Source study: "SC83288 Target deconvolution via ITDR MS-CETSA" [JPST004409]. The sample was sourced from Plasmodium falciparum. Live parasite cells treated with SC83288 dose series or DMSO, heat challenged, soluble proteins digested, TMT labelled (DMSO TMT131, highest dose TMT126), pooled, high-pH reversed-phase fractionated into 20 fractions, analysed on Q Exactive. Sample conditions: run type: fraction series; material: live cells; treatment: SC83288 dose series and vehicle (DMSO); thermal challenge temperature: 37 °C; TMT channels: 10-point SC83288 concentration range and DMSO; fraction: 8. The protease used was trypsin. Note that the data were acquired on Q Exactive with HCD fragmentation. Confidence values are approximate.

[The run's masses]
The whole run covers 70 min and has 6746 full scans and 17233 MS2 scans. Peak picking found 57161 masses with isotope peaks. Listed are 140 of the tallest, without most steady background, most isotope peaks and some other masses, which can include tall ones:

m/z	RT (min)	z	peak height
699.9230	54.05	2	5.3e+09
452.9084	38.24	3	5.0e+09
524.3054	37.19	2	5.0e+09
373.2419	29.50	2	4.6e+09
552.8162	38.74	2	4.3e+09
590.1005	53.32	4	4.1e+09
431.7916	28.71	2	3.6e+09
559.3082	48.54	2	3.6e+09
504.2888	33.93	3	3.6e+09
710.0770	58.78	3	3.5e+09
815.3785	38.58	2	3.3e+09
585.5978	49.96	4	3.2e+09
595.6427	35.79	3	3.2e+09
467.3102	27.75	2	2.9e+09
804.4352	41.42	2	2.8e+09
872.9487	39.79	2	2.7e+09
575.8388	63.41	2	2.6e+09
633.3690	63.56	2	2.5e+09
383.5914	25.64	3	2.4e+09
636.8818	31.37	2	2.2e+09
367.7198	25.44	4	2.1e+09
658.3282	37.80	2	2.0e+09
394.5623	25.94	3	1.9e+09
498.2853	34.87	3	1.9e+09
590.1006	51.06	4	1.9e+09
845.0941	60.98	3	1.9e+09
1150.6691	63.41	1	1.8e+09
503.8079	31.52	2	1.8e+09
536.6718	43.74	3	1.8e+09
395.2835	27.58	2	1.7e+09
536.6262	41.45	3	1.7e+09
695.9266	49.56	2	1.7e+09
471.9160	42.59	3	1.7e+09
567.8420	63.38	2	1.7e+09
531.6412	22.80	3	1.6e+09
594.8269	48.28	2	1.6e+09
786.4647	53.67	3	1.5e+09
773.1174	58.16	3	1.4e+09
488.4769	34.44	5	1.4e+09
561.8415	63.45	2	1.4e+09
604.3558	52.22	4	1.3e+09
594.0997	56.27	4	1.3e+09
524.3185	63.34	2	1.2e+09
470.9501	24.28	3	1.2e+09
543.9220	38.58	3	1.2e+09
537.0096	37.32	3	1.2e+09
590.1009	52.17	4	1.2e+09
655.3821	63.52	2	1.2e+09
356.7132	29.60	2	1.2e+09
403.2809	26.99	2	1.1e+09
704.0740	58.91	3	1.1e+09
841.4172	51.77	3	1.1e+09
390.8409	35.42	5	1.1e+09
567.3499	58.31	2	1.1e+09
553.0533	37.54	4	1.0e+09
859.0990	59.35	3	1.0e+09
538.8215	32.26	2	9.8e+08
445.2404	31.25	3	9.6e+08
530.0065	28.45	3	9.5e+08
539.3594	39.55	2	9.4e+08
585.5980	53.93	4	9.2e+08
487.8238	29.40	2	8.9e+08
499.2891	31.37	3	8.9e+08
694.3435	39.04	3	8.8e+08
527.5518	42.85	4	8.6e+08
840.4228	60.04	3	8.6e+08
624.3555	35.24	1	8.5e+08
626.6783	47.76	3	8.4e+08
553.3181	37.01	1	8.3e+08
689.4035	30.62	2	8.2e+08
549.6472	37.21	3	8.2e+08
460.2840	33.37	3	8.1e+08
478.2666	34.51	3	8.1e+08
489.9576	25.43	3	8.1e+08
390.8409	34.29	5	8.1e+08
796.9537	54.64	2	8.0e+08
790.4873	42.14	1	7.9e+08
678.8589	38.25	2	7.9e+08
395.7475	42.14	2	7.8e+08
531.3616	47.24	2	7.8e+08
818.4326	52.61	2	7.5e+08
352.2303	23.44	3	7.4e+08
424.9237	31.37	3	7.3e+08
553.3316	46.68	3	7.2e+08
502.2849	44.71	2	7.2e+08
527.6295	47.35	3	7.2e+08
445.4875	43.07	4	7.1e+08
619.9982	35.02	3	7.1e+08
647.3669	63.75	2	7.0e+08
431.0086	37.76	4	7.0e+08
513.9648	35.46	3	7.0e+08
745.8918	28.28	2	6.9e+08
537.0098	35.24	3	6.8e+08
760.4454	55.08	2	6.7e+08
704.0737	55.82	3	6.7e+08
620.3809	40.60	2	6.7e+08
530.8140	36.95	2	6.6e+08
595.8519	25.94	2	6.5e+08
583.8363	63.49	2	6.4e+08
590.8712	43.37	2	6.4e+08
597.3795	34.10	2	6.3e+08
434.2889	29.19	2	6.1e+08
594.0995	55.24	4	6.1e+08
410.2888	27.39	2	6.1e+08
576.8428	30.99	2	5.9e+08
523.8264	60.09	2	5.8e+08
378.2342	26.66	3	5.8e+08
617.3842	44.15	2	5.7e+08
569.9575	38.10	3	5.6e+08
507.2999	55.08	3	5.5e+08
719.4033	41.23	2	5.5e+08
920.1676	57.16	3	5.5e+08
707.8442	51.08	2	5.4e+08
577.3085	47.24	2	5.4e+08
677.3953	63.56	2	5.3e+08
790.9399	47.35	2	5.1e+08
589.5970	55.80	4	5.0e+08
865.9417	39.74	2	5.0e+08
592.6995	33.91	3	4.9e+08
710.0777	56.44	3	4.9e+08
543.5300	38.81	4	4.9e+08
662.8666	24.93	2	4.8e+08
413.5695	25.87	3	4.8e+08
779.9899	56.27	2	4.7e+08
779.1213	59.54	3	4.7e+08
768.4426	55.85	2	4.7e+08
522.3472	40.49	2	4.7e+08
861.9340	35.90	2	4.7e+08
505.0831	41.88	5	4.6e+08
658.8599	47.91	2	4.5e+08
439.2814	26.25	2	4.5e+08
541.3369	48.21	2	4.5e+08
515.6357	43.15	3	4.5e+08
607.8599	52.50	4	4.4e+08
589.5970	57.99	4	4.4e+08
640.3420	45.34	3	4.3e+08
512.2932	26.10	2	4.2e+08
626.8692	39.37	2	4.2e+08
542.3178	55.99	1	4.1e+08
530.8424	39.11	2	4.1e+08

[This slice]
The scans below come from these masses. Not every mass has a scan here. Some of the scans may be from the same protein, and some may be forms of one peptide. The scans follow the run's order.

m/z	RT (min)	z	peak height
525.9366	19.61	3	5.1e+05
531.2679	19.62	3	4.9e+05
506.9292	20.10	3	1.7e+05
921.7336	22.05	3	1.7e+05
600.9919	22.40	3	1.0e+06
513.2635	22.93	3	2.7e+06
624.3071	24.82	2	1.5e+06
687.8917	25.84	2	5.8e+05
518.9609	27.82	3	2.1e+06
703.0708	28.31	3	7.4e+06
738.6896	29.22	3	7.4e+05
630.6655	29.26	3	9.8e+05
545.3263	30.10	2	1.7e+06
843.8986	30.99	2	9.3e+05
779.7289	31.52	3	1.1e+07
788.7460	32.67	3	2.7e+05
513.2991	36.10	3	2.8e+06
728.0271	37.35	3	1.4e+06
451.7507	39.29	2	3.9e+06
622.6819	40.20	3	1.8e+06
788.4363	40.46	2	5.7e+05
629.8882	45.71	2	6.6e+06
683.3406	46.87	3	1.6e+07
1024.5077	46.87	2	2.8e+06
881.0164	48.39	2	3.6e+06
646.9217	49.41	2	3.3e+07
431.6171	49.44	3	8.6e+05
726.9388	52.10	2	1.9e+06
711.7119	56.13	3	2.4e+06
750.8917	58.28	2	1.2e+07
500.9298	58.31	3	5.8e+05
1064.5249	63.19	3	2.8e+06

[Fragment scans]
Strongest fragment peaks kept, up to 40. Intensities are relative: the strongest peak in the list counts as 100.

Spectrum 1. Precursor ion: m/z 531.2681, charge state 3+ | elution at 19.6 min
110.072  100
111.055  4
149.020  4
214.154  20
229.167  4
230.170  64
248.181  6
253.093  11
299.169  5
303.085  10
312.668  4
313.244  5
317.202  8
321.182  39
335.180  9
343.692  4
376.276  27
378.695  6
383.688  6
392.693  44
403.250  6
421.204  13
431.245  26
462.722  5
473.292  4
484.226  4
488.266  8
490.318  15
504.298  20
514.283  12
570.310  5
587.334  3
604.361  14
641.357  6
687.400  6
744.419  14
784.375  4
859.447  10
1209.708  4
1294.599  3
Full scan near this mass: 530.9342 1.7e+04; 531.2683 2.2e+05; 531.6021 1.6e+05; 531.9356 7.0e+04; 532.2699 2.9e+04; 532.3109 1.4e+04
First choice: (tmt)-SNTHDGM(ox)NNK(tmt)
Probability: 99%
Other candidates: none found
Peaks accounted for:
ion	m/z
imm(H)	110.072
whole tag	230.170
internal HD	253.093
b1	317.202
b4++	335.180
y1	376.276
b5-H2O++	383.688
b5++	392.693
a2	403.250
b6++	421.204
b2	431.245
y2-NH3	473.292
y2	490.318
a3	504.298
b3-H2O	514.283
y3-NH3	587.334
y3	604.361
y4-CH4SO	687.400
y5-CH4SO	744.419
b5	784.375
y6-CH4SO	859.447

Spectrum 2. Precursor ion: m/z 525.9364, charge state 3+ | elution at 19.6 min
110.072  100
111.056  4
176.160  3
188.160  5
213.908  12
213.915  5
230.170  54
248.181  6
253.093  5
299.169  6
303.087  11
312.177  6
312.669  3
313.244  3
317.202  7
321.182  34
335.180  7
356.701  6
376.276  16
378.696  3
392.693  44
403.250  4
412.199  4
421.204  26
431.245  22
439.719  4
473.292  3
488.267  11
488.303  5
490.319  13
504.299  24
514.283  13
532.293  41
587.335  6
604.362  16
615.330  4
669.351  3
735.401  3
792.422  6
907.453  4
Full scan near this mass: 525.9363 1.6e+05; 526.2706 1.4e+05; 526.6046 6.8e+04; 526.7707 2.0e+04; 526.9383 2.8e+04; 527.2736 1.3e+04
Compared with scan 1, the neutral mass is about 16.00 Da lighter. Shared peaks include that scan's b1, b2, b4++, b5++, b6++, y1, y2 and y3.
First choice: (tmt)-SNTHDGMNNK(tmt)
Probability: 99%
Other candidates: none found
Peaks accounted for:
ion	m/z
imm(H)	110.072
whole tag	230.170
internal HD	253.093
b1	317.202
b4++	335.180
y1	376.276
b5++	392.693
a2	403.250
b6-H2O++	412.199
b6++	421.204
b2	431.245
y2-NH3	473.292
y2	490.319
a3	504.299
b3-H2O	514.283
b3	532.293
y3-NH3	587.335
y3	604.362
b4	669.351
y4	735.401
y5	792.422
y6	907.453

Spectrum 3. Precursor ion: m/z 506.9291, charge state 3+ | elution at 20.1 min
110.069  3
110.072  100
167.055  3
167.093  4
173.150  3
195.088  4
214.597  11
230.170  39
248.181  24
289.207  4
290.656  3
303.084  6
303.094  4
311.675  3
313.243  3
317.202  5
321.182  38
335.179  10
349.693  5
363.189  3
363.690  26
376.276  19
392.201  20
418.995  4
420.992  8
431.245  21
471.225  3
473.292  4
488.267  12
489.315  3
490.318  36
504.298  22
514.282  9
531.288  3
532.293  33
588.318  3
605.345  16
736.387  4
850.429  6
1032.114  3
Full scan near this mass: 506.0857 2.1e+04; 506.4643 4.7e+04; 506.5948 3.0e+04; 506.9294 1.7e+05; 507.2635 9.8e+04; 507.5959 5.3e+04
First choice: (tmt)-SNTHGGMN(deam)NK(tmt)
Probability: 99%
Other candidates: none found
Peaks accounted for:
ion	m/z
imm(H)	110.072
internal HG-CO	167.093
internal HG	195.088
whole tag	230.170
a1	289.207
b1	317.202
b4++	335.179
b5++	363.690
y1	376.276
b6++	392.201
b2	431.245
y2-NH3	473.292
y2	490.318
a3	504.298
b3-H2O	514.282
b3	532.293
y3-NH3	588.318
y3	605.345
y4	736.387
y6	850.429

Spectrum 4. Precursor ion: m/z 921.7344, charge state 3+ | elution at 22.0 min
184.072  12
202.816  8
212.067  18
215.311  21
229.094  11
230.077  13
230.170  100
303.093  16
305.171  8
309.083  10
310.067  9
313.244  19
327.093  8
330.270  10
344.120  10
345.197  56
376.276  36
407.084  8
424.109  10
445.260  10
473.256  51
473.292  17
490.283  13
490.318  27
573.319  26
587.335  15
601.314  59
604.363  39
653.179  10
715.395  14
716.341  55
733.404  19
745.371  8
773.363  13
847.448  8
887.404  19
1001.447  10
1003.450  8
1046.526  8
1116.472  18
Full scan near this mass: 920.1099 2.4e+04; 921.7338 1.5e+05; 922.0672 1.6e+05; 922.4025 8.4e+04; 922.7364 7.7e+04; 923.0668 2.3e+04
First choice: (tmt)-DQQN(deam)GNNDNNDNNDNNENNK(tmt)
Probability: 99%
Other candidates: none found
Peaks accounted for:
ion	m/z
internal NN	229.094
internal ND	230.077
whole tag	230.170
internal NND	344.120
b1	345.197
y1	376.276
a2	445.260
b2	473.256
y2-NH3	473.292
y2	490.318
a3	573.319
y3-NH3	587.335
b3	601.314
y3	604.363
y4-H2O	715.395
b4	716.341
y4	733.404
a5	745.371
b5	773.363
y5	847.448
b6	887.404
b7	1001.447
b8	1116.472

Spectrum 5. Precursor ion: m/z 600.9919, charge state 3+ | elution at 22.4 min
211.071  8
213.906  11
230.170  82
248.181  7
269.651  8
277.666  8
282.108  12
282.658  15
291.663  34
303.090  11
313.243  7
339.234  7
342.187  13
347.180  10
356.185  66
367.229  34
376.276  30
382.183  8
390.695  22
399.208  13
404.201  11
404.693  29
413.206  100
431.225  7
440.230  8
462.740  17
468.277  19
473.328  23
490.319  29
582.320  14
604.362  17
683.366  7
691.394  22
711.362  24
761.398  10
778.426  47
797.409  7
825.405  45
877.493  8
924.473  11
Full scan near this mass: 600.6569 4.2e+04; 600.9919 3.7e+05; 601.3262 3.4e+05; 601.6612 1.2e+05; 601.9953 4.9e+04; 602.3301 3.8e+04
First choice: (tmt)-HTNENVVSSNNK(tmt)
Probability: 99%
Other candidates: none found
Peaks accounted for:
ion	m/z
whole tag	230.170
b3-H2O++	282.658
b3++	291.663
a1	339.234
b4-H2O++	347.180
b4++	356.185
b1	367.229
y1	376.276
b5-H2O++	404.201
b5-NH3++	404.693
b5++	413.206
b6++	462.740
b2	468.277
y2	490.319
b3	582.320
y3	604.362
a4	683.366
y4	691.394
b4	711.362
y5-NH3	761.398
y5	778.426
a5	797.409
b5	825.405
y6	877.493
b6	924.473

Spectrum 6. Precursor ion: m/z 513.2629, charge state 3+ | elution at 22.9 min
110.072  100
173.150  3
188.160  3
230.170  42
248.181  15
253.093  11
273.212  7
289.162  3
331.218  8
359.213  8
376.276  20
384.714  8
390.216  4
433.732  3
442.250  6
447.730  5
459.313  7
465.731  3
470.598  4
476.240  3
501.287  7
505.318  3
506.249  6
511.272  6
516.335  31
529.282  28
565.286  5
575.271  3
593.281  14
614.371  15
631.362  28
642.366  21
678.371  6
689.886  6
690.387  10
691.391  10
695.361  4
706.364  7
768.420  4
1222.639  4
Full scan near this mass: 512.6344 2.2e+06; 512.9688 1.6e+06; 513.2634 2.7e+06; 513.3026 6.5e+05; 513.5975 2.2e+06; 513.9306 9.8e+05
First choice: (tmt)-EM(ox)SIHDGM(ox)K(tmt)
Probability: 99%
Other candidates: none found
Peaks accounted for:
ion	m/z
imm(H)	110.072
whole tag	230.170
a1	331.218
b1	359.213
y1	376.276
b2-CH4SO	442.250
y2-CH4SO	459.313
b2	506.249
y3-CH4SO	516.335
b3-CH4SO	529.282
a3	565.286
b3-H2O	575.271
b3	593.281
y4-CH4SO	631.362
b4-CH4SO	642.366
a4	678.371
y4	695.361
b4	706.364
y5-CH4SO	768.420

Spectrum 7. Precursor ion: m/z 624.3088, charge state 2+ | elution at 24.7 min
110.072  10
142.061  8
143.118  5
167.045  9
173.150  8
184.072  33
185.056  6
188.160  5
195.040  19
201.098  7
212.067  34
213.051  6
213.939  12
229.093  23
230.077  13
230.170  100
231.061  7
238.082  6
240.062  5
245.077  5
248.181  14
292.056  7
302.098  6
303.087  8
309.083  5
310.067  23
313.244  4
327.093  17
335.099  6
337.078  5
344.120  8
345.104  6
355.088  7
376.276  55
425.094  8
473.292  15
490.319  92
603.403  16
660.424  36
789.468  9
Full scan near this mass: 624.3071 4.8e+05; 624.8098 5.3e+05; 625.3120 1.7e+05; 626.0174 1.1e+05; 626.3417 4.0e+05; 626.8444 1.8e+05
First choice: NNDDEGINK(tmt)
Probability: 99%
Other candidates: none found
Peaks accounted for:
ion	m/z
a2	201.098
b2-NH3	212.067
b2	229.093
internal ND	230.077
whole tag	230.170
internal DD	231.061
internal DE	245.077
internal DEG	302.098
b3-NH3	327.093
b3	344.120
internal NDD	345.104
y1	376.276
y2-NH3	473.292
y2	490.319
y3	603.403
y4	660.424
y5	789.468

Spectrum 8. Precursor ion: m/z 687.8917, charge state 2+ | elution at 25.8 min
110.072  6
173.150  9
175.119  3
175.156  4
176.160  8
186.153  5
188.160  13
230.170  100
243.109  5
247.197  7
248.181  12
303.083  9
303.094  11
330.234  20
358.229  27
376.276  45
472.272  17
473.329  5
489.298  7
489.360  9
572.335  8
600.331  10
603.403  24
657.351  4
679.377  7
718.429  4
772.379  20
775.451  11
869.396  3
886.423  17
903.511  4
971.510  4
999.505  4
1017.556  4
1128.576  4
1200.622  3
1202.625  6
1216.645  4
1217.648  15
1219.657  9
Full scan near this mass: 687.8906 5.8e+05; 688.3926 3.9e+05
First choice: (tmt)-QNQGDNIK(tmt)
Probability: 99%
Other candidates: none found
Peaks accounted for:
ion	m/z
whole tag	230.170
internal NQ	243.109
a1	330.234
b1	358.229
y1	376.276
b2	472.272
y2	489.360
a3	572.335
b3	600.331
y3	603.403
b4	657.351
precursor-NH3++	679.377
y4	718.429
b5	772.379
y5	775.451
b6-NH3	869.396
b6	886.423
y6	903.511
a7	971.510
b7	999.505
y7	1017.556

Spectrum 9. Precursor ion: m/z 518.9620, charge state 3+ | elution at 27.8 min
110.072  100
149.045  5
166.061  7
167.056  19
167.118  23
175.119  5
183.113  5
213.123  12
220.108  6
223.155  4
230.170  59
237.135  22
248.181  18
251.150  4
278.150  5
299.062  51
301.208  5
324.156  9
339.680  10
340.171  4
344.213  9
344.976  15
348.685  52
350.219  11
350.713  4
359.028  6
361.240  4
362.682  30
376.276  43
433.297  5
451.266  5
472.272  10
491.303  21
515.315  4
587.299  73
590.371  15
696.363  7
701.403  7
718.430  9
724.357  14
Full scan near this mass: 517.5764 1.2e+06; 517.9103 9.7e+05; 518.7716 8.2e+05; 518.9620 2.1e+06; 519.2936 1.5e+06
First choice: (tmt)-NQDHLQVDK(tmt)
Probability: 99%
Other candidates: none found
Peaks accounted for:
ion	m/z
imm(H)	110.072
internal HL-CO	223.155
whole tag	230.170
internal HL	251.150
b1	344.213
y4-H2O++	350.713
b4++	362.682
y1	376.276
b2	472.272
y2	491.303
b3	587.299
y3	590.371
a4	696.363
y4-NH3	701.403
y4	718.430
b4	724.357

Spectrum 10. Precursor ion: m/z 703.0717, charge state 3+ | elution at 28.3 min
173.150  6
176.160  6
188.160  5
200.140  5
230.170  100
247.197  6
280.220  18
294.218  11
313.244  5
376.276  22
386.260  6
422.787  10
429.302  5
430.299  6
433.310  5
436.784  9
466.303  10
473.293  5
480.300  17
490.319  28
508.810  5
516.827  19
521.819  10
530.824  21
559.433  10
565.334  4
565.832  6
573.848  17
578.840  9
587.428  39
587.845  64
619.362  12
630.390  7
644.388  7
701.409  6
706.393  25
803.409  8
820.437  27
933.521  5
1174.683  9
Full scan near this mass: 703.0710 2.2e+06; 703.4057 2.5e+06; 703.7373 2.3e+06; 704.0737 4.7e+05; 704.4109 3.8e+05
First choice: (tmt)-K(tmt)PSTSTNINSENK(tmt)
Probability: 99%
Other candidates: none found
Peaks accounted for:
ion	m/z
whole tag	230.170
b1++	294.218
y1	376.276
b3++	386.260
b4++	436.784
y2-NH3	473.293
b5++	480.300
y2	490.319
b6-H2O++	521.819
b6++	530.824
a1	559.433
b7-H2O++	578.840
b1	587.428
b7++	587.845
y3	619.362
b8++	644.388
b9++	701.409
y4	706.393
y5-NH3	803.409
y5	820.437
y6	933.521
b7	1174.683

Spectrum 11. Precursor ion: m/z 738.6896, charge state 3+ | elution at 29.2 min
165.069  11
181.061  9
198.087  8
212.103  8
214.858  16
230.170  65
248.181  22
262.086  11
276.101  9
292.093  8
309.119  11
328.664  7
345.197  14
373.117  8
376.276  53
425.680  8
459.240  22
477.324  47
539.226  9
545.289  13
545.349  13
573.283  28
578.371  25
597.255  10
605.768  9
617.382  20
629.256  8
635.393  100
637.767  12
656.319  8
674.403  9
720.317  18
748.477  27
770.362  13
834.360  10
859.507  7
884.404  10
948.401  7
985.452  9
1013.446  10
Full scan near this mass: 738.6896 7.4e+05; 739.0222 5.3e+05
First choice: (tmt)-DNNM(ox)NNENM(ox)QLGTTK(tmt)
Probability: 99%
Other candidates: none found
Peaks accounted for:
ion	m/z
whole tag	230.170
internal NM(ox)	262.086
internal M(ox)Q	276.101
b1	345.197
y1	376.276
b2	459.240
y2	477.324
a3	545.289
b3	573.283
y3	578.371
y4-H2O	617.382
y4	635.393
b4-CH4SO	656.319
b4	720.317
y5	748.477
b5-CH4SO	770.362
b5	834.360
y6-NH3	859.507
b6-CH4SO	884.404
b6	948.401
b7-CH4SO	1013.446

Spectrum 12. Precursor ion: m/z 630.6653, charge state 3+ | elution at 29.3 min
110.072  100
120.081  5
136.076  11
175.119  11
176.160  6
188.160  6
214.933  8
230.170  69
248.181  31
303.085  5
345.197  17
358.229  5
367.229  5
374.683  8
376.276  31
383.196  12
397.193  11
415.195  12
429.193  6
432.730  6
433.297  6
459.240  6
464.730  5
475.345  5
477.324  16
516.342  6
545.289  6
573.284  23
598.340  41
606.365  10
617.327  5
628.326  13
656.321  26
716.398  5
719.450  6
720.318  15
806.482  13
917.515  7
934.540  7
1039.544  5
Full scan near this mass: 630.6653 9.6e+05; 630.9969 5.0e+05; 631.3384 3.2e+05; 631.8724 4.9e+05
First choice: (tmt)-N(deam)NNM(ox)HVQSLETK(tmt)
Probability: 98%
Other candidates: none found
Peaks accounted for:
ion	m/z
imm(H)	110.072
whole tag	230.170
b1	345.197
y1	376.276
b5++	429.193
b2	459.240
y2	477.324
a3	545.289
b3	573.284
y3	606.365
b4-CH4SO	656.321
y4	719.450
b4	720.318
y5	806.482
y6-NH3	917.515
y6	934.540

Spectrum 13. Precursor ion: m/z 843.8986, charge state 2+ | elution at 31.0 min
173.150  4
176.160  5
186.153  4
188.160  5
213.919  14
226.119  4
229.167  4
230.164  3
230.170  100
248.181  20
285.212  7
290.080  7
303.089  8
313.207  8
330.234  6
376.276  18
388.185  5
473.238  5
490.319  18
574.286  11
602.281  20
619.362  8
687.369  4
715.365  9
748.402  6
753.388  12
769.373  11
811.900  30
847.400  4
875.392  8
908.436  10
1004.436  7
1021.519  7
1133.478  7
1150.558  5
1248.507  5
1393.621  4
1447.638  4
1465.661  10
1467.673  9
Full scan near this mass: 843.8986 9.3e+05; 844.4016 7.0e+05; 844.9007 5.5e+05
First choice: (tmt)-M(ox)C(cam)ELC(cam)EENK(tmt)
Probability: 98%
Other candidates: none found
Peaks accounted for:
ion	m/z
whole tag	230.170
y1	376.276
b2-CH4SO	473.238
y2	490.319
b3-CH4SO	602.281
y3	619.362
b4-CH4SO	715.365
y4	748.402
precursor-CH4SO++	811.900
b5-CH4SO	875.392
y5	908.436
b6-CH4SO	1004.436
y6	1021.519
b7-CH4SO	1133.478
y7	1150.558

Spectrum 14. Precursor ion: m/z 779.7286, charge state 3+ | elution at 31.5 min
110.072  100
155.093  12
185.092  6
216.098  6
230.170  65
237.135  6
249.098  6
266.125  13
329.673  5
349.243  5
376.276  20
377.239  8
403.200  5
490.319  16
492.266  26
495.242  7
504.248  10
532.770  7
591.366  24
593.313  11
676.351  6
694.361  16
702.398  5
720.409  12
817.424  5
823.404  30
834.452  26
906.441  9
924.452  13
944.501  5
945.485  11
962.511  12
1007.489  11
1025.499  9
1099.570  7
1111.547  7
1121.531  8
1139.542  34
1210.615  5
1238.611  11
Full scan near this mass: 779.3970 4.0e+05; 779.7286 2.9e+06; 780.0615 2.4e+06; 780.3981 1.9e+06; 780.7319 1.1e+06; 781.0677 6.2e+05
First choice: (tmt)-FDTTETTNVHQNETNK(tmt)
Probability: 99%
Other candidates: none found
Peaks accounted for:
ion	m/z
imm(H)	110.072
internal TN	216.098
whole tag	230.170
internal VH	237.135
internal HQ	266.125
a1	349.243
y1	376.276
b1	377.239
y2	490.319
b2	492.266
y3	591.366
b3	593.313
b4-H2O	676.351
b4	694.361
y4-H2O	702.398
y4	720.409
y5-NH3	817.424
b5	823.404
y5	834.452
b6-H2O	906.441
b6	924.452
y6-H2O	944.501
y6-NH3	945.485
y6	962.511
b7-H2O	1007.489
b7	1025.499
y7	1099.570
a8	1111.547
b8-H2O	1121.531
b8	1139.542
a9	1210.615
b9	1238.611

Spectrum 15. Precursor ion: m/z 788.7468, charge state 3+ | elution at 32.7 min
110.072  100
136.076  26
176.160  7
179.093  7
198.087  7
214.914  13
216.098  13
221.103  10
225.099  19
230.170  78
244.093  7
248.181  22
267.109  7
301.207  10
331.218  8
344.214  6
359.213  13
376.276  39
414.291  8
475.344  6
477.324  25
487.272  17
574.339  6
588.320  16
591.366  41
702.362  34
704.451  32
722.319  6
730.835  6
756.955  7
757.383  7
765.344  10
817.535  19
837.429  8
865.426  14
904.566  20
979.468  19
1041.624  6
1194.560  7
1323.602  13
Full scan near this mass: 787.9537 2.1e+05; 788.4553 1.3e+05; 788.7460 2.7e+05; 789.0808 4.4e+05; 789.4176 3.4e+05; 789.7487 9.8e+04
First choice: (tmt)-EQTNYNTNEHSIINTK(tmt)
Probability: 99%
Other candidates: none found
Peaks accounted for:
ion	m/z
imm(H)	110.072
imm(Y)	136.076
internal TN-H2O	198.087
internal TN	216.098
internal HS	225.099
whole tag	230.170
internal NE	244.093
internal EH	267.109
a1	331.218
y4-NH3++	344.214
b1	359.213
y1	376.276
y2	477.324
b2	487.272
y3-NH3	574.339
b3	588.320
y3	591.366
b4	702.362
y4	704.451
b10-NH3++	722.319
b10++	730.835
b11-H2O++	765.344
y5	817.535
a5	837.429
b5	865.426
y6	904.566
b6	979.468
y7	1041.624
b8	1194.560
b9	1323.602

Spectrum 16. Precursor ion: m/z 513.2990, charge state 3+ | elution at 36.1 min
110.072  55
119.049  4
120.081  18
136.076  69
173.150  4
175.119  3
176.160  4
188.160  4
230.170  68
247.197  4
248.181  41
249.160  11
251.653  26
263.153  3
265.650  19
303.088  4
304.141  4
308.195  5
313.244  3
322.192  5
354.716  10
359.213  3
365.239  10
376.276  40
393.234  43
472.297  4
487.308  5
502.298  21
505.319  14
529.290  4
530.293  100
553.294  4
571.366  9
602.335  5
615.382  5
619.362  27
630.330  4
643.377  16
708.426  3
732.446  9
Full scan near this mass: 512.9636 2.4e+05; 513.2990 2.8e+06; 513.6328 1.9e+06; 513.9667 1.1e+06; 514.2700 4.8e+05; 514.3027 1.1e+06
First choice: (tmt)-YHIYINEK(tmt)
Probability: 95%
Other candidates: none found
Peaks accounted for:
ion	m/z
imm(H)	110.072
imm(Y)	136.076
whole tag	230.170
b2++	265.650
b3++	322.192
a1	365.239
y1	376.276
b1	393.234
y2-H2O	487.308
a2	502.298
y2	505.319
b2	530.293
y3-NH3	602.335
a3	615.382
y3	619.362
b3	643.377
y4	732.446

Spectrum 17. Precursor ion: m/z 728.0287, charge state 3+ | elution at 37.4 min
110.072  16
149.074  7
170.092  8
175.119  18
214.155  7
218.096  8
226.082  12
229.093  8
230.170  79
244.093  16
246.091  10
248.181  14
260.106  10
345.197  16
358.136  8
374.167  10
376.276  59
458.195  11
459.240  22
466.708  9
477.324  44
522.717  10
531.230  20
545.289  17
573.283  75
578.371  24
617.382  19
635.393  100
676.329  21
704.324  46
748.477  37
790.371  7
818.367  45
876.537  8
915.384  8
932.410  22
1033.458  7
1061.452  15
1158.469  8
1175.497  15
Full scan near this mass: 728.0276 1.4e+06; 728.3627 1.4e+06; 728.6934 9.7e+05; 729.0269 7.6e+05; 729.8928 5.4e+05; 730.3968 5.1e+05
Against scan 11, this peptide measures about 31.98 Da lighter. The peaks in common include that scan's b1, b2, b3, y1, y2, y3, y4 and y5.
First choice: (tmt)-DNNMNNENMQLGTTK(tmt)
Probability: 99%
Other candidates: none found
Peaks accounted for:
ion	m/z
internal NM-CO	218.096
internal NE-H2O	226.082
internal NN	229.093
whole tag	230.170
internal NE	244.093
internal NM	246.091
internal MQ	260.106
b1	345.197
internal NNE	358.136
y1	376.276
b2	459.240
y2	477.324
a3	545.289
b3	573.283
y3	578.371
y4-H2O	617.382
y4	635.393
a4	676.329
b4	704.324
y5	748.477
a5	790.371
b5	818.367
y6	876.537
b6-NH3	915.384
b6	932.410
a7	1033.458
b7	1061.452
b8-NH3	1158.469
b8	1175.497

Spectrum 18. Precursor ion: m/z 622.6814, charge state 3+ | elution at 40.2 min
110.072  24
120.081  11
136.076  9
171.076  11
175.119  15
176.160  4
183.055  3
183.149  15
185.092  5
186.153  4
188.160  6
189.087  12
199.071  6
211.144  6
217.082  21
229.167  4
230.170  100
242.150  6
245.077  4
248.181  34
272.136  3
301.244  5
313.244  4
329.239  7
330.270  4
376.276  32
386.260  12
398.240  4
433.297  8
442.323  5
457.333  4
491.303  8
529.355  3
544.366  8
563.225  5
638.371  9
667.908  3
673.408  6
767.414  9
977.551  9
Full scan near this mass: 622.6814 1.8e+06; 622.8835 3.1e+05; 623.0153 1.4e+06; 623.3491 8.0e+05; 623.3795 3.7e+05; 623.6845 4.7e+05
First choice: TDESVK(tmt)PIEFDK(tmt)
Probability: 99%
Other candidates: none found
Peaks accounted for:
ion	m/z
imm(F)	120.081
a2	189.087
b2-H2O	199.071
b2	217.082
whole tag	230.170
y1	376.276
y2	491.303
internal SVK(tmt)	544.366
y3	638.371
y7++	667.908
internal ESVK(tmt)	673.408
y4	767.414
y6	977.551

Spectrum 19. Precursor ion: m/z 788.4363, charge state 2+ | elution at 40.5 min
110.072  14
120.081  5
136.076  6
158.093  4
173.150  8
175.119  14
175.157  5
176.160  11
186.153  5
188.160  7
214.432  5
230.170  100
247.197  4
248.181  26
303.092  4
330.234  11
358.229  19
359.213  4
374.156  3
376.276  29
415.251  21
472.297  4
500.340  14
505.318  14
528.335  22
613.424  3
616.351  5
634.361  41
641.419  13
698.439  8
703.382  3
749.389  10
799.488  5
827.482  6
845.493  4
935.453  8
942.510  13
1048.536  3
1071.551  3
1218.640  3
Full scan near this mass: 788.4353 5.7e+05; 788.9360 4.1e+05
First choice: (tmt)-QGLLGEN(deam)EEK(tmt)
Probability: 99%
Other candidates: none found
Peaks accounted for:
ion	m/z
whole tag	230.170
a1	330.234
b1	358.229
y1	376.276
b2	415.251
a3	500.340
y2	505.318
b3	528.335
a4	613.424
y3-H2O	616.351
y3	634.361
b4	641.419
b5	698.439
y4	749.389
a6	799.488
b6	827.482
y6	935.453
b7	942.510
y7	1048.536
b8	1071.551
y9	1218.640

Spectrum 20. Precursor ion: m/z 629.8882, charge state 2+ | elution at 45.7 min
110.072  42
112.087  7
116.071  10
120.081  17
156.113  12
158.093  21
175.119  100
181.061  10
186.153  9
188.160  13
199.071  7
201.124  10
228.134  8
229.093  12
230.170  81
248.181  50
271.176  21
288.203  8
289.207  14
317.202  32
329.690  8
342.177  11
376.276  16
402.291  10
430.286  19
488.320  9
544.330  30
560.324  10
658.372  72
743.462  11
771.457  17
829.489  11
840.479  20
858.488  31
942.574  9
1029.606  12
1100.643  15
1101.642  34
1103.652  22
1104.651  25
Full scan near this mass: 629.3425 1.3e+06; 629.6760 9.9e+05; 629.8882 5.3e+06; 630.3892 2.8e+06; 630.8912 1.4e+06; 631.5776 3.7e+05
First choice: (tmt)-SINNISLLR
Probability: 99%
Other candidates: none found
Peaks accounted for:
ion	m/z
imm(R-NH3)	112.087
y1-NH3	158.093
y1	175.119
internal IS	201.124
internal IN	228.134
internal NN	229.093
whole tag	230.170
y2-NH3	271.176
y2	288.203
a1	289.207
b1	317.202
internal INN	342.177
a2	402.291
b2	430.286
y4	488.320
b3	544.330
b4	658.372
a5	743.462
b5	771.457
y7	829.489
b6-H2O	840.479
b6	858.488
y8	942.574

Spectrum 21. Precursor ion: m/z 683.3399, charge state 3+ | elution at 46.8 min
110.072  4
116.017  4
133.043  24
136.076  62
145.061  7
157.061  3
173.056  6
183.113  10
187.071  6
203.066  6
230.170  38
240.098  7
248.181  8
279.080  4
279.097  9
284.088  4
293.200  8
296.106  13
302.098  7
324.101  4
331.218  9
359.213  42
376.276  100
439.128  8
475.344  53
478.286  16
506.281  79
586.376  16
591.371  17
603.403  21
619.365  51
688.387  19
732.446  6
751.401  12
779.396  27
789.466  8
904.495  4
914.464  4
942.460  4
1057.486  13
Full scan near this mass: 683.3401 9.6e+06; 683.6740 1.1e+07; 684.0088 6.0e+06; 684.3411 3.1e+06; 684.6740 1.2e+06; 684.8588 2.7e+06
First choice: (tmt)-EFIC(cam)YDSN(deam)GEQVK(tmt)
Probability: 99%
Other candidates: none found
Peaks accounted for:
ion	m/z
imm(C(cam))	133.043
imm(Y)	136.076
internal N(deam)G-CO	145.061
internal N(deam)G	173.056
internal GE	187.071
internal DS	203.066
whole tag	230.170
internal YD	279.097
internal N(deam)GE-H2O	284.088
internal C(cam)Y-CO	296.106
internal N(deam)GE	302.098
internal C(cam)Y	324.101
a1	331.218
b1	359.213
y1	376.276
internal C(cam)YD	439.128
y2	475.344
a2	478.286
b2	506.281
y3-NH3	586.376
a3	591.371
y3	603.403
b3	619.365
y4	732.446
a4	751.401
b4	779.396
y5	789.466
y6	904.495
a5	914.464
b5	942.460
b6	1057.486

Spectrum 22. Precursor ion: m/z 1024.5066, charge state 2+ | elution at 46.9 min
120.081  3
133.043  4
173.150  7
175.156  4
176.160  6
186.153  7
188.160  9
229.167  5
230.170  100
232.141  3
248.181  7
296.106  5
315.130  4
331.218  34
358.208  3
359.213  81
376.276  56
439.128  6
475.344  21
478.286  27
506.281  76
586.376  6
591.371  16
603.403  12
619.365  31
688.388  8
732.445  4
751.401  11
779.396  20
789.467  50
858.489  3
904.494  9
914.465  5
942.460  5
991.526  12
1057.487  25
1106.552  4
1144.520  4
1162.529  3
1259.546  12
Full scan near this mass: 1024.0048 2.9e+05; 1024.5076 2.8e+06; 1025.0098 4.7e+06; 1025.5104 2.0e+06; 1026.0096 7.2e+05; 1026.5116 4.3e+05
The same neutral mass as scan 21, in a different charge state and at about the same time. Shared peaks include that scan's b5, b6, y1, y2, y3, y4, y5 and y6.
First choice: (tmt)-EFIC(cam)YDSN(deam)GEQVK(tmt)
Probability: 99%
Other candidates: none found
Peaks accounted for:
ion	m/z
imm(F)	120.081
imm(C(cam))	133.043
whole tag	230.170
internal GEQ	315.130
a1	331.218
b1	359.213
y1	376.276
internal C(cam)YD	439.128
y2	475.344
a2	478.286
b2	506.281
y3-NH3	586.376
a3	591.371
y3	603.403
b3	619.365
y4	732.445
a4	751.401
b4	779.396
y5	789.467
y6	904.494
a5	914.465
b5	942.460
y7	991.526
b6	1057.487
y8	1106.552
b7	1144.520
b8	1259.546

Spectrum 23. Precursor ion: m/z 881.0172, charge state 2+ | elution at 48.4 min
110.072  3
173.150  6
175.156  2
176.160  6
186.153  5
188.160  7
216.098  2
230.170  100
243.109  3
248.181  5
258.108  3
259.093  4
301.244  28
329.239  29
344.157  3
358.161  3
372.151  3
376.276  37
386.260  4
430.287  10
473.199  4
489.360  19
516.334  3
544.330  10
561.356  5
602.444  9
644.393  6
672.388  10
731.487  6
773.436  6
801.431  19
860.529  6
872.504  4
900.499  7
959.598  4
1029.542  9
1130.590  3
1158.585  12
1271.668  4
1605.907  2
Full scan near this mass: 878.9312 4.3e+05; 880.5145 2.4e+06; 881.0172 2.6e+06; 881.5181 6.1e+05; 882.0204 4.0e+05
First choice: (tmt)-VTNQEVEEIIK(tmt) picked at isotope +1
Probability: 99%
Other candidates: none found
Peaks accounted for:
ion	m/z
internal TN	216.098
whole tag	230.170
internal NQ	243.109
internal QE	258.108
internal EE	259.093
a1	301.244
b1	329.239
internal TNQ	344.157
internal EVE	358.161
internal NQE	372.151
y1	376.276
b2	430.287
internal TNQE	473.199
y2	489.360
a3	516.334
b3	544.330
y3	602.444
a4	644.393
b4	672.388
y4	731.487
a5	773.436
b5	801.431
y5	860.529
a6	872.504
b6	900.499
y6	959.598
b7	1029.542
a8	1130.590
b8	1158.585
b9	1271.668

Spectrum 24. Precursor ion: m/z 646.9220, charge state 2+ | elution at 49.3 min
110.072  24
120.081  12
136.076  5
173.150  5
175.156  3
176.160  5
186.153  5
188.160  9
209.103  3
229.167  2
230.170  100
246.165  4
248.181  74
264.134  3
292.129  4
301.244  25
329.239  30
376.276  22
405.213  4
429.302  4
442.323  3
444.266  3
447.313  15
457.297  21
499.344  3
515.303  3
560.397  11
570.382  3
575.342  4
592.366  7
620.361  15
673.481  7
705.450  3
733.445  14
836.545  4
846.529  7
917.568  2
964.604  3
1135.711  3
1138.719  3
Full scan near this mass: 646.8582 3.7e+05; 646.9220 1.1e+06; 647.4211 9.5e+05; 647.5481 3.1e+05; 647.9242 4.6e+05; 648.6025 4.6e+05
First choice: (tmt)-VQYLLAK(tmt)
Probability: 99%
Other candidates: none found
Peaks accounted for:
ion	m/z
imm(Y)	136.076
whole tag	230.170
internal QY-CO	264.134
internal QY	292.129
a1	301.244
b1	329.239
y1	376.276
internal QYL	405.213
a2	429.302
y2	447.313
b2	457.297
y3	560.397
a3	592.366
b3	620.361
y4	673.481
a4	705.450
b4	733.445
y5	836.545
b5	846.529
b6	917.568
y6	964.604

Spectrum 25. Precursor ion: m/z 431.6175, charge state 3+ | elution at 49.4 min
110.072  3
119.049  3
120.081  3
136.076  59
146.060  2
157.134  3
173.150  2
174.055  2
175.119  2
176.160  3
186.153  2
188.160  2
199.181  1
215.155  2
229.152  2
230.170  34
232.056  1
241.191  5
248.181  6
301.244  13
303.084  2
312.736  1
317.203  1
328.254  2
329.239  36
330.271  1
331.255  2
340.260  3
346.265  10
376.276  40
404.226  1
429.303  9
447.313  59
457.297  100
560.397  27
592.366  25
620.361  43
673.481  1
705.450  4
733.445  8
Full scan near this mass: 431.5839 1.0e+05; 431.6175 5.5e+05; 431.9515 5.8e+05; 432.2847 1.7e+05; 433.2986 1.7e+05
Same neutral mass as scan 24, in a different charge state and at about the same time. Shared peaks include scan 24's b1, b2, b3, b4, y1, y2, y3 and y4.
First choice: (tmt)-VQYLLAK(tmt)
Probability: 99%
Other candidates: none found
Peaks accounted for:
ion	m/z
imm(Y)	136.076
whole tag	230.170
a1	301.244
b1	329.239
y1	376.276
a2	429.303
y2	447.313
b2	457.297
y3	560.397
a3	592.366
b3	620.361
y4	673.481
a4	705.450
b4	733.445

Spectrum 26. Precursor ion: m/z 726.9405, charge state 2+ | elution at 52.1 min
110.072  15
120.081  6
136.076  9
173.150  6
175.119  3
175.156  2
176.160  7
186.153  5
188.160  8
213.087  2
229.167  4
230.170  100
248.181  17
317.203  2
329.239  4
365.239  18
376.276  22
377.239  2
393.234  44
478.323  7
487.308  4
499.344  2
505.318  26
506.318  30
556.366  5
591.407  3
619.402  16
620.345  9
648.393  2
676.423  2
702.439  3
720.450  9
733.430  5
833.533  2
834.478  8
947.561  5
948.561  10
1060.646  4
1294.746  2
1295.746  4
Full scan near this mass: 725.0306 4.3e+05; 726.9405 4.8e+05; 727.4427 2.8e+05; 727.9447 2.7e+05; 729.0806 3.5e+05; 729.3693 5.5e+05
First choice: (tmt)-YLLTLDEK(tmt)
Probability: 99%
Other candidates: none found
Peaks accounted for:
ion	m/z
imm(Y)	136.076
whole tag	230.170
a1	365.239
y1	376.276
b1	393.234
a2	478.323
y2-H2O	487.308
y2	505.318
b2	506.318
a3	591.407
b3	619.402
y3	620.345
b4-H2O	702.439
b4	720.450
y4	733.430
b5	833.533
y5	834.478
y6	947.561
b6	948.561
y7	1060.646

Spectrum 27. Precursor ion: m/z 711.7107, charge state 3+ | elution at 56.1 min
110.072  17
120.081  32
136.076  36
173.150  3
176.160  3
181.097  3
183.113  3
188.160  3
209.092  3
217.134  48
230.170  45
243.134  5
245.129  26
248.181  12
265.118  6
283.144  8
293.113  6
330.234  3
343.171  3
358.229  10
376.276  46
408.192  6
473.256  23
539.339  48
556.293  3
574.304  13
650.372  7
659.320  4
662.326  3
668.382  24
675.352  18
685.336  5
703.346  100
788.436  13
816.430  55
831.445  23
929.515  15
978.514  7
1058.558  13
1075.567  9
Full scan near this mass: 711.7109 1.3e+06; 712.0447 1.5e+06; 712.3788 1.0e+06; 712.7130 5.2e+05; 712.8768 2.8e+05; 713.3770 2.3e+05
First choice: (tmt)-QDTEIIEPFYEYK(tmt)
Probability: 99%
Other candidates: none found
Peaks accounted for:
ion	m/z
imm(F)	120.081
imm(Y)	136.076
internal PF-CO	217.134
whole tag	230.170
internal EI	243.134
internal PF	245.129
internal YE-CO	265.118
internal YE	293.113
a1	330.234
b1	358.229
y1	376.276
internal PFY	408.192
b2	473.256
y2	539.339
b3-H2O	556.293
b3	574.304
y3-H2O	650.372
y3	668.382
a4	675.352
b4-H2O	685.336
b4	703.346
a5	788.436
b5	816.430
y4	831.445
b6	929.515
y5	978.514
b7	1058.558
y6	1075.567

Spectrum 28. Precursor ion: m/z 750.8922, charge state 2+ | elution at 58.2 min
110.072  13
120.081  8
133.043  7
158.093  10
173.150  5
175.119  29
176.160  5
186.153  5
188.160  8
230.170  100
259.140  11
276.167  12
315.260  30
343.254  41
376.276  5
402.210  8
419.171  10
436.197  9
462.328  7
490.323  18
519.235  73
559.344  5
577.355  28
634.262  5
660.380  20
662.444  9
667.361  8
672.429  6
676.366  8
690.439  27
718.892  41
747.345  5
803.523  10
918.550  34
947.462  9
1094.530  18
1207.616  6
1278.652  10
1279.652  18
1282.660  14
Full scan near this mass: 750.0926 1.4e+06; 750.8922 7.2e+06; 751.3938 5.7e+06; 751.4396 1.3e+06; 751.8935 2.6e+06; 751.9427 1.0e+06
First choice: (tmt)-LFSLLDM(ox)C(cam)TR
Probability: 99%
Other candidates: none found
Peaks accounted for:
ion	m/z
imm(F)	120.081
imm(C(cam))	133.043
y1-NH3	158.093
y1	175.119
whole tag	230.170
y2-NH3	259.140
y2	276.167
a1	315.260
b1	343.254
y3-NH3	419.171
y3	436.197
a2	462.328
b2	490.323
y4-CH4SO	519.235
b3-H2O	559.344
b3	577.355
y5-CH4SO	634.262
a4	662.444
b4-H2O	672.429
b4	690.439
precursor-CH4SO++	718.892
y6-CH4SO	747.345
b5	803.523
b6	918.550
y8-CH4SO	947.462
y9-CH4SO	1094.530
b8-H2O	1207.616

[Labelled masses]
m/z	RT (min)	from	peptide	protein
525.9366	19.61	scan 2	(tmt)-SNTHDGMNNK(tmt)	EMP1-trafficking protein (Q8IBF2)
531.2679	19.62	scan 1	(tmt)-SNTHDGM(ox)NNK(tmt)	EMP1-trafficking protein (Q8IBF2)
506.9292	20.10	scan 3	(tmt)-SNTHGGMN(deam)NK(tmt)	EMP1-trafficking protein (Q8IBF2)
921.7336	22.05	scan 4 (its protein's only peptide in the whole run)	(tmt)-DQQN(deam)GNNDNNDNNDNNENNK(tmt)	Uncharacterized protein (Q8I548) (rests on one peptide)
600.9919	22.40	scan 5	(tmt)-HTNENVVSSNNK(tmt)	Uncharacterized protein (A0A143ZVW7)
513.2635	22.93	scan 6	(tmt)-EM(ox)SIHDGM(ox)K(tmt)	EMP1-trafficking protein (Q8IBF2)
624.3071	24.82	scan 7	NNDDEGINK(tmt)	EMP1-trafficking protein (Q8IBF2)
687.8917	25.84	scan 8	(tmt)-QNQGDNIK(tmt)	Uncharacterized protein (A0A143ZVW7)
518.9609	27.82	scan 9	(tmt)-NQDHLQVDK(tmt)	Uncharacterized protein (A0A143ZVW7)
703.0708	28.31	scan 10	(tmt)-K(tmt)PSTSTNINSENK(tmt)	EMP1-trafficking protein (Q8IBF2)
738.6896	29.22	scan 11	(tmt)-DNNM(ox)NNENM(ox)QLGTTK(tmt)	EMP1-trafficking protein (Q8IBF2)
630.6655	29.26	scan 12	(tmt)-N(deam)NNM(ox)HVQSLETK(tmt)	E1 ubiquitin-activating enzyme (Q8I5F9)
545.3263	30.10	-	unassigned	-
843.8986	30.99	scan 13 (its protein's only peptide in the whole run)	(tmt)-M(ox)C(cam)ELC(cam)EENK(tmt)	Exopolyphosphatase (Q8IM69) (rests on one peptide)
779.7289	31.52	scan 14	(tmt)-FDTTETTNVHQNETNK(tmt)	Uncharacterized protein (A0A143ZVW7)
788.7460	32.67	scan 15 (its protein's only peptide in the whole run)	(tmt)-EQTNYNTNEHSIINTK(tmt)	Uncharacterized protein (C0H552) (rests on one peptide)
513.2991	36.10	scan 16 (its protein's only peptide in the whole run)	(tmt)-YHIYINEK(tmt)	non-specific serine/threonine protein kinase (Q8IIE7) (rests on one peptide)
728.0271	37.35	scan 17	(tmt)-DNNMNNENMQLGTTK(tmt)	EMP1-trafficking protein (Q8IBF2)
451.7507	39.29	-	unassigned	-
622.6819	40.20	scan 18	TDESVK(tmt)PIEFDK(tmt)	E1 ubiquitin-activating enzyme (Q8I5F9)
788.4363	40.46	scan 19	(tmt)-QGLLGEN(deam)EEK(tmt)	40S ribosomal protein S9, putative (Q8I3R0)
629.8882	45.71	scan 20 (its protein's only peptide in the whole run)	(tmt)-SINNISLLR	DNA polymerase delta small subunit, putative (O77321) (rests on one peptide)
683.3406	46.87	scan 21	(tmt)-EFIC(cam)YDSN(deam)GEQVK(tmt)	E1 ubiquitin-activating enzyme (Q8I5F9)
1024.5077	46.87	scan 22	(tmt)-EFIC(cam)YDSN(deam)GEQVK(tmt)	E1 ubiquitin-activating enzyme (Q8I5F9)
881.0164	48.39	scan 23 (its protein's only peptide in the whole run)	(tmt)-VTNQEVEEIIK(tmt) picked at isotope +1	DNA polymerase delta small subunit, putative (O77321) (rests on one peptide)
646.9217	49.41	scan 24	(tmt)-VQYLLAK(tmt)	40S ribosomal protein S9, putative (Q8I3R0)
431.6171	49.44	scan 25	(tmt)-VQYLLAK(tmt)	40S ribosomal protein S9, putative (Q8I3R0)
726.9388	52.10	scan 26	(tmt)-YLLTLDEK(tmt)	40S ribosomal protein S9, putative (Q8I3R0)
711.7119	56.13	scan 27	(tmt)-QDTEIIEPFYEYK(tmt)	Uncharacterized protein (A0A143ZVW7)
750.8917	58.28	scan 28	(tmt)-LFSLLDM(ox)C(cam)TR	E1 ubiquitin-activating enzyme (Q8I5F9)
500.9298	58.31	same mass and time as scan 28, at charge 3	(tmt)-LFSLLDM(ox)C(cam)TR	E1 ubiquitin-activating enzyme (Q8I5F9)
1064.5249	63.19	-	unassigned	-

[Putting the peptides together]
- Scans 1, 2, 3, 6, 7, 10, 11 and 17: 6 peptides of EMP1-trafficking protein (PF3D7_0730900, Q8IBF2). These scans cover residues 312-321, 334-343, 511-519, 1039-1053, 1070-1082 and 1176-1184 of its 2110 residues.
- Scans 5, 8, 9, 14 and 27: 5 peptides of Uncharacterized protein (PF3D7_0704300, A0A143ZVW7). These scans cover residues 466-473, 977-985, 1094-1105, 1634-1646 and 1822-1837 of its 1852 residues.
- Scans 12, 18, 21, 22 and 28: 4 peptides of E1 ubiquitin-activating enzyme (PF3D7_1225800, Q8I5F9). These scans cover residues 13-24, 203-215, 521-530 and 593-604 of its 1140 residues.
- Scans 19, 24, 25 and 26: 3 peptides of 40S ribosomal protein S9, putative (PF3D7_0520000, Q8I3R0). These scans cover residues 45-51, 58-65 and 83-92 of its 189 residues.
- Scans 20 and 23: 2 peptides of DNA polymerase delta small subunit, putative (PF3D7_0308000, O77321). These scans cover residues 5-15 and 270-278 of its 498 residues.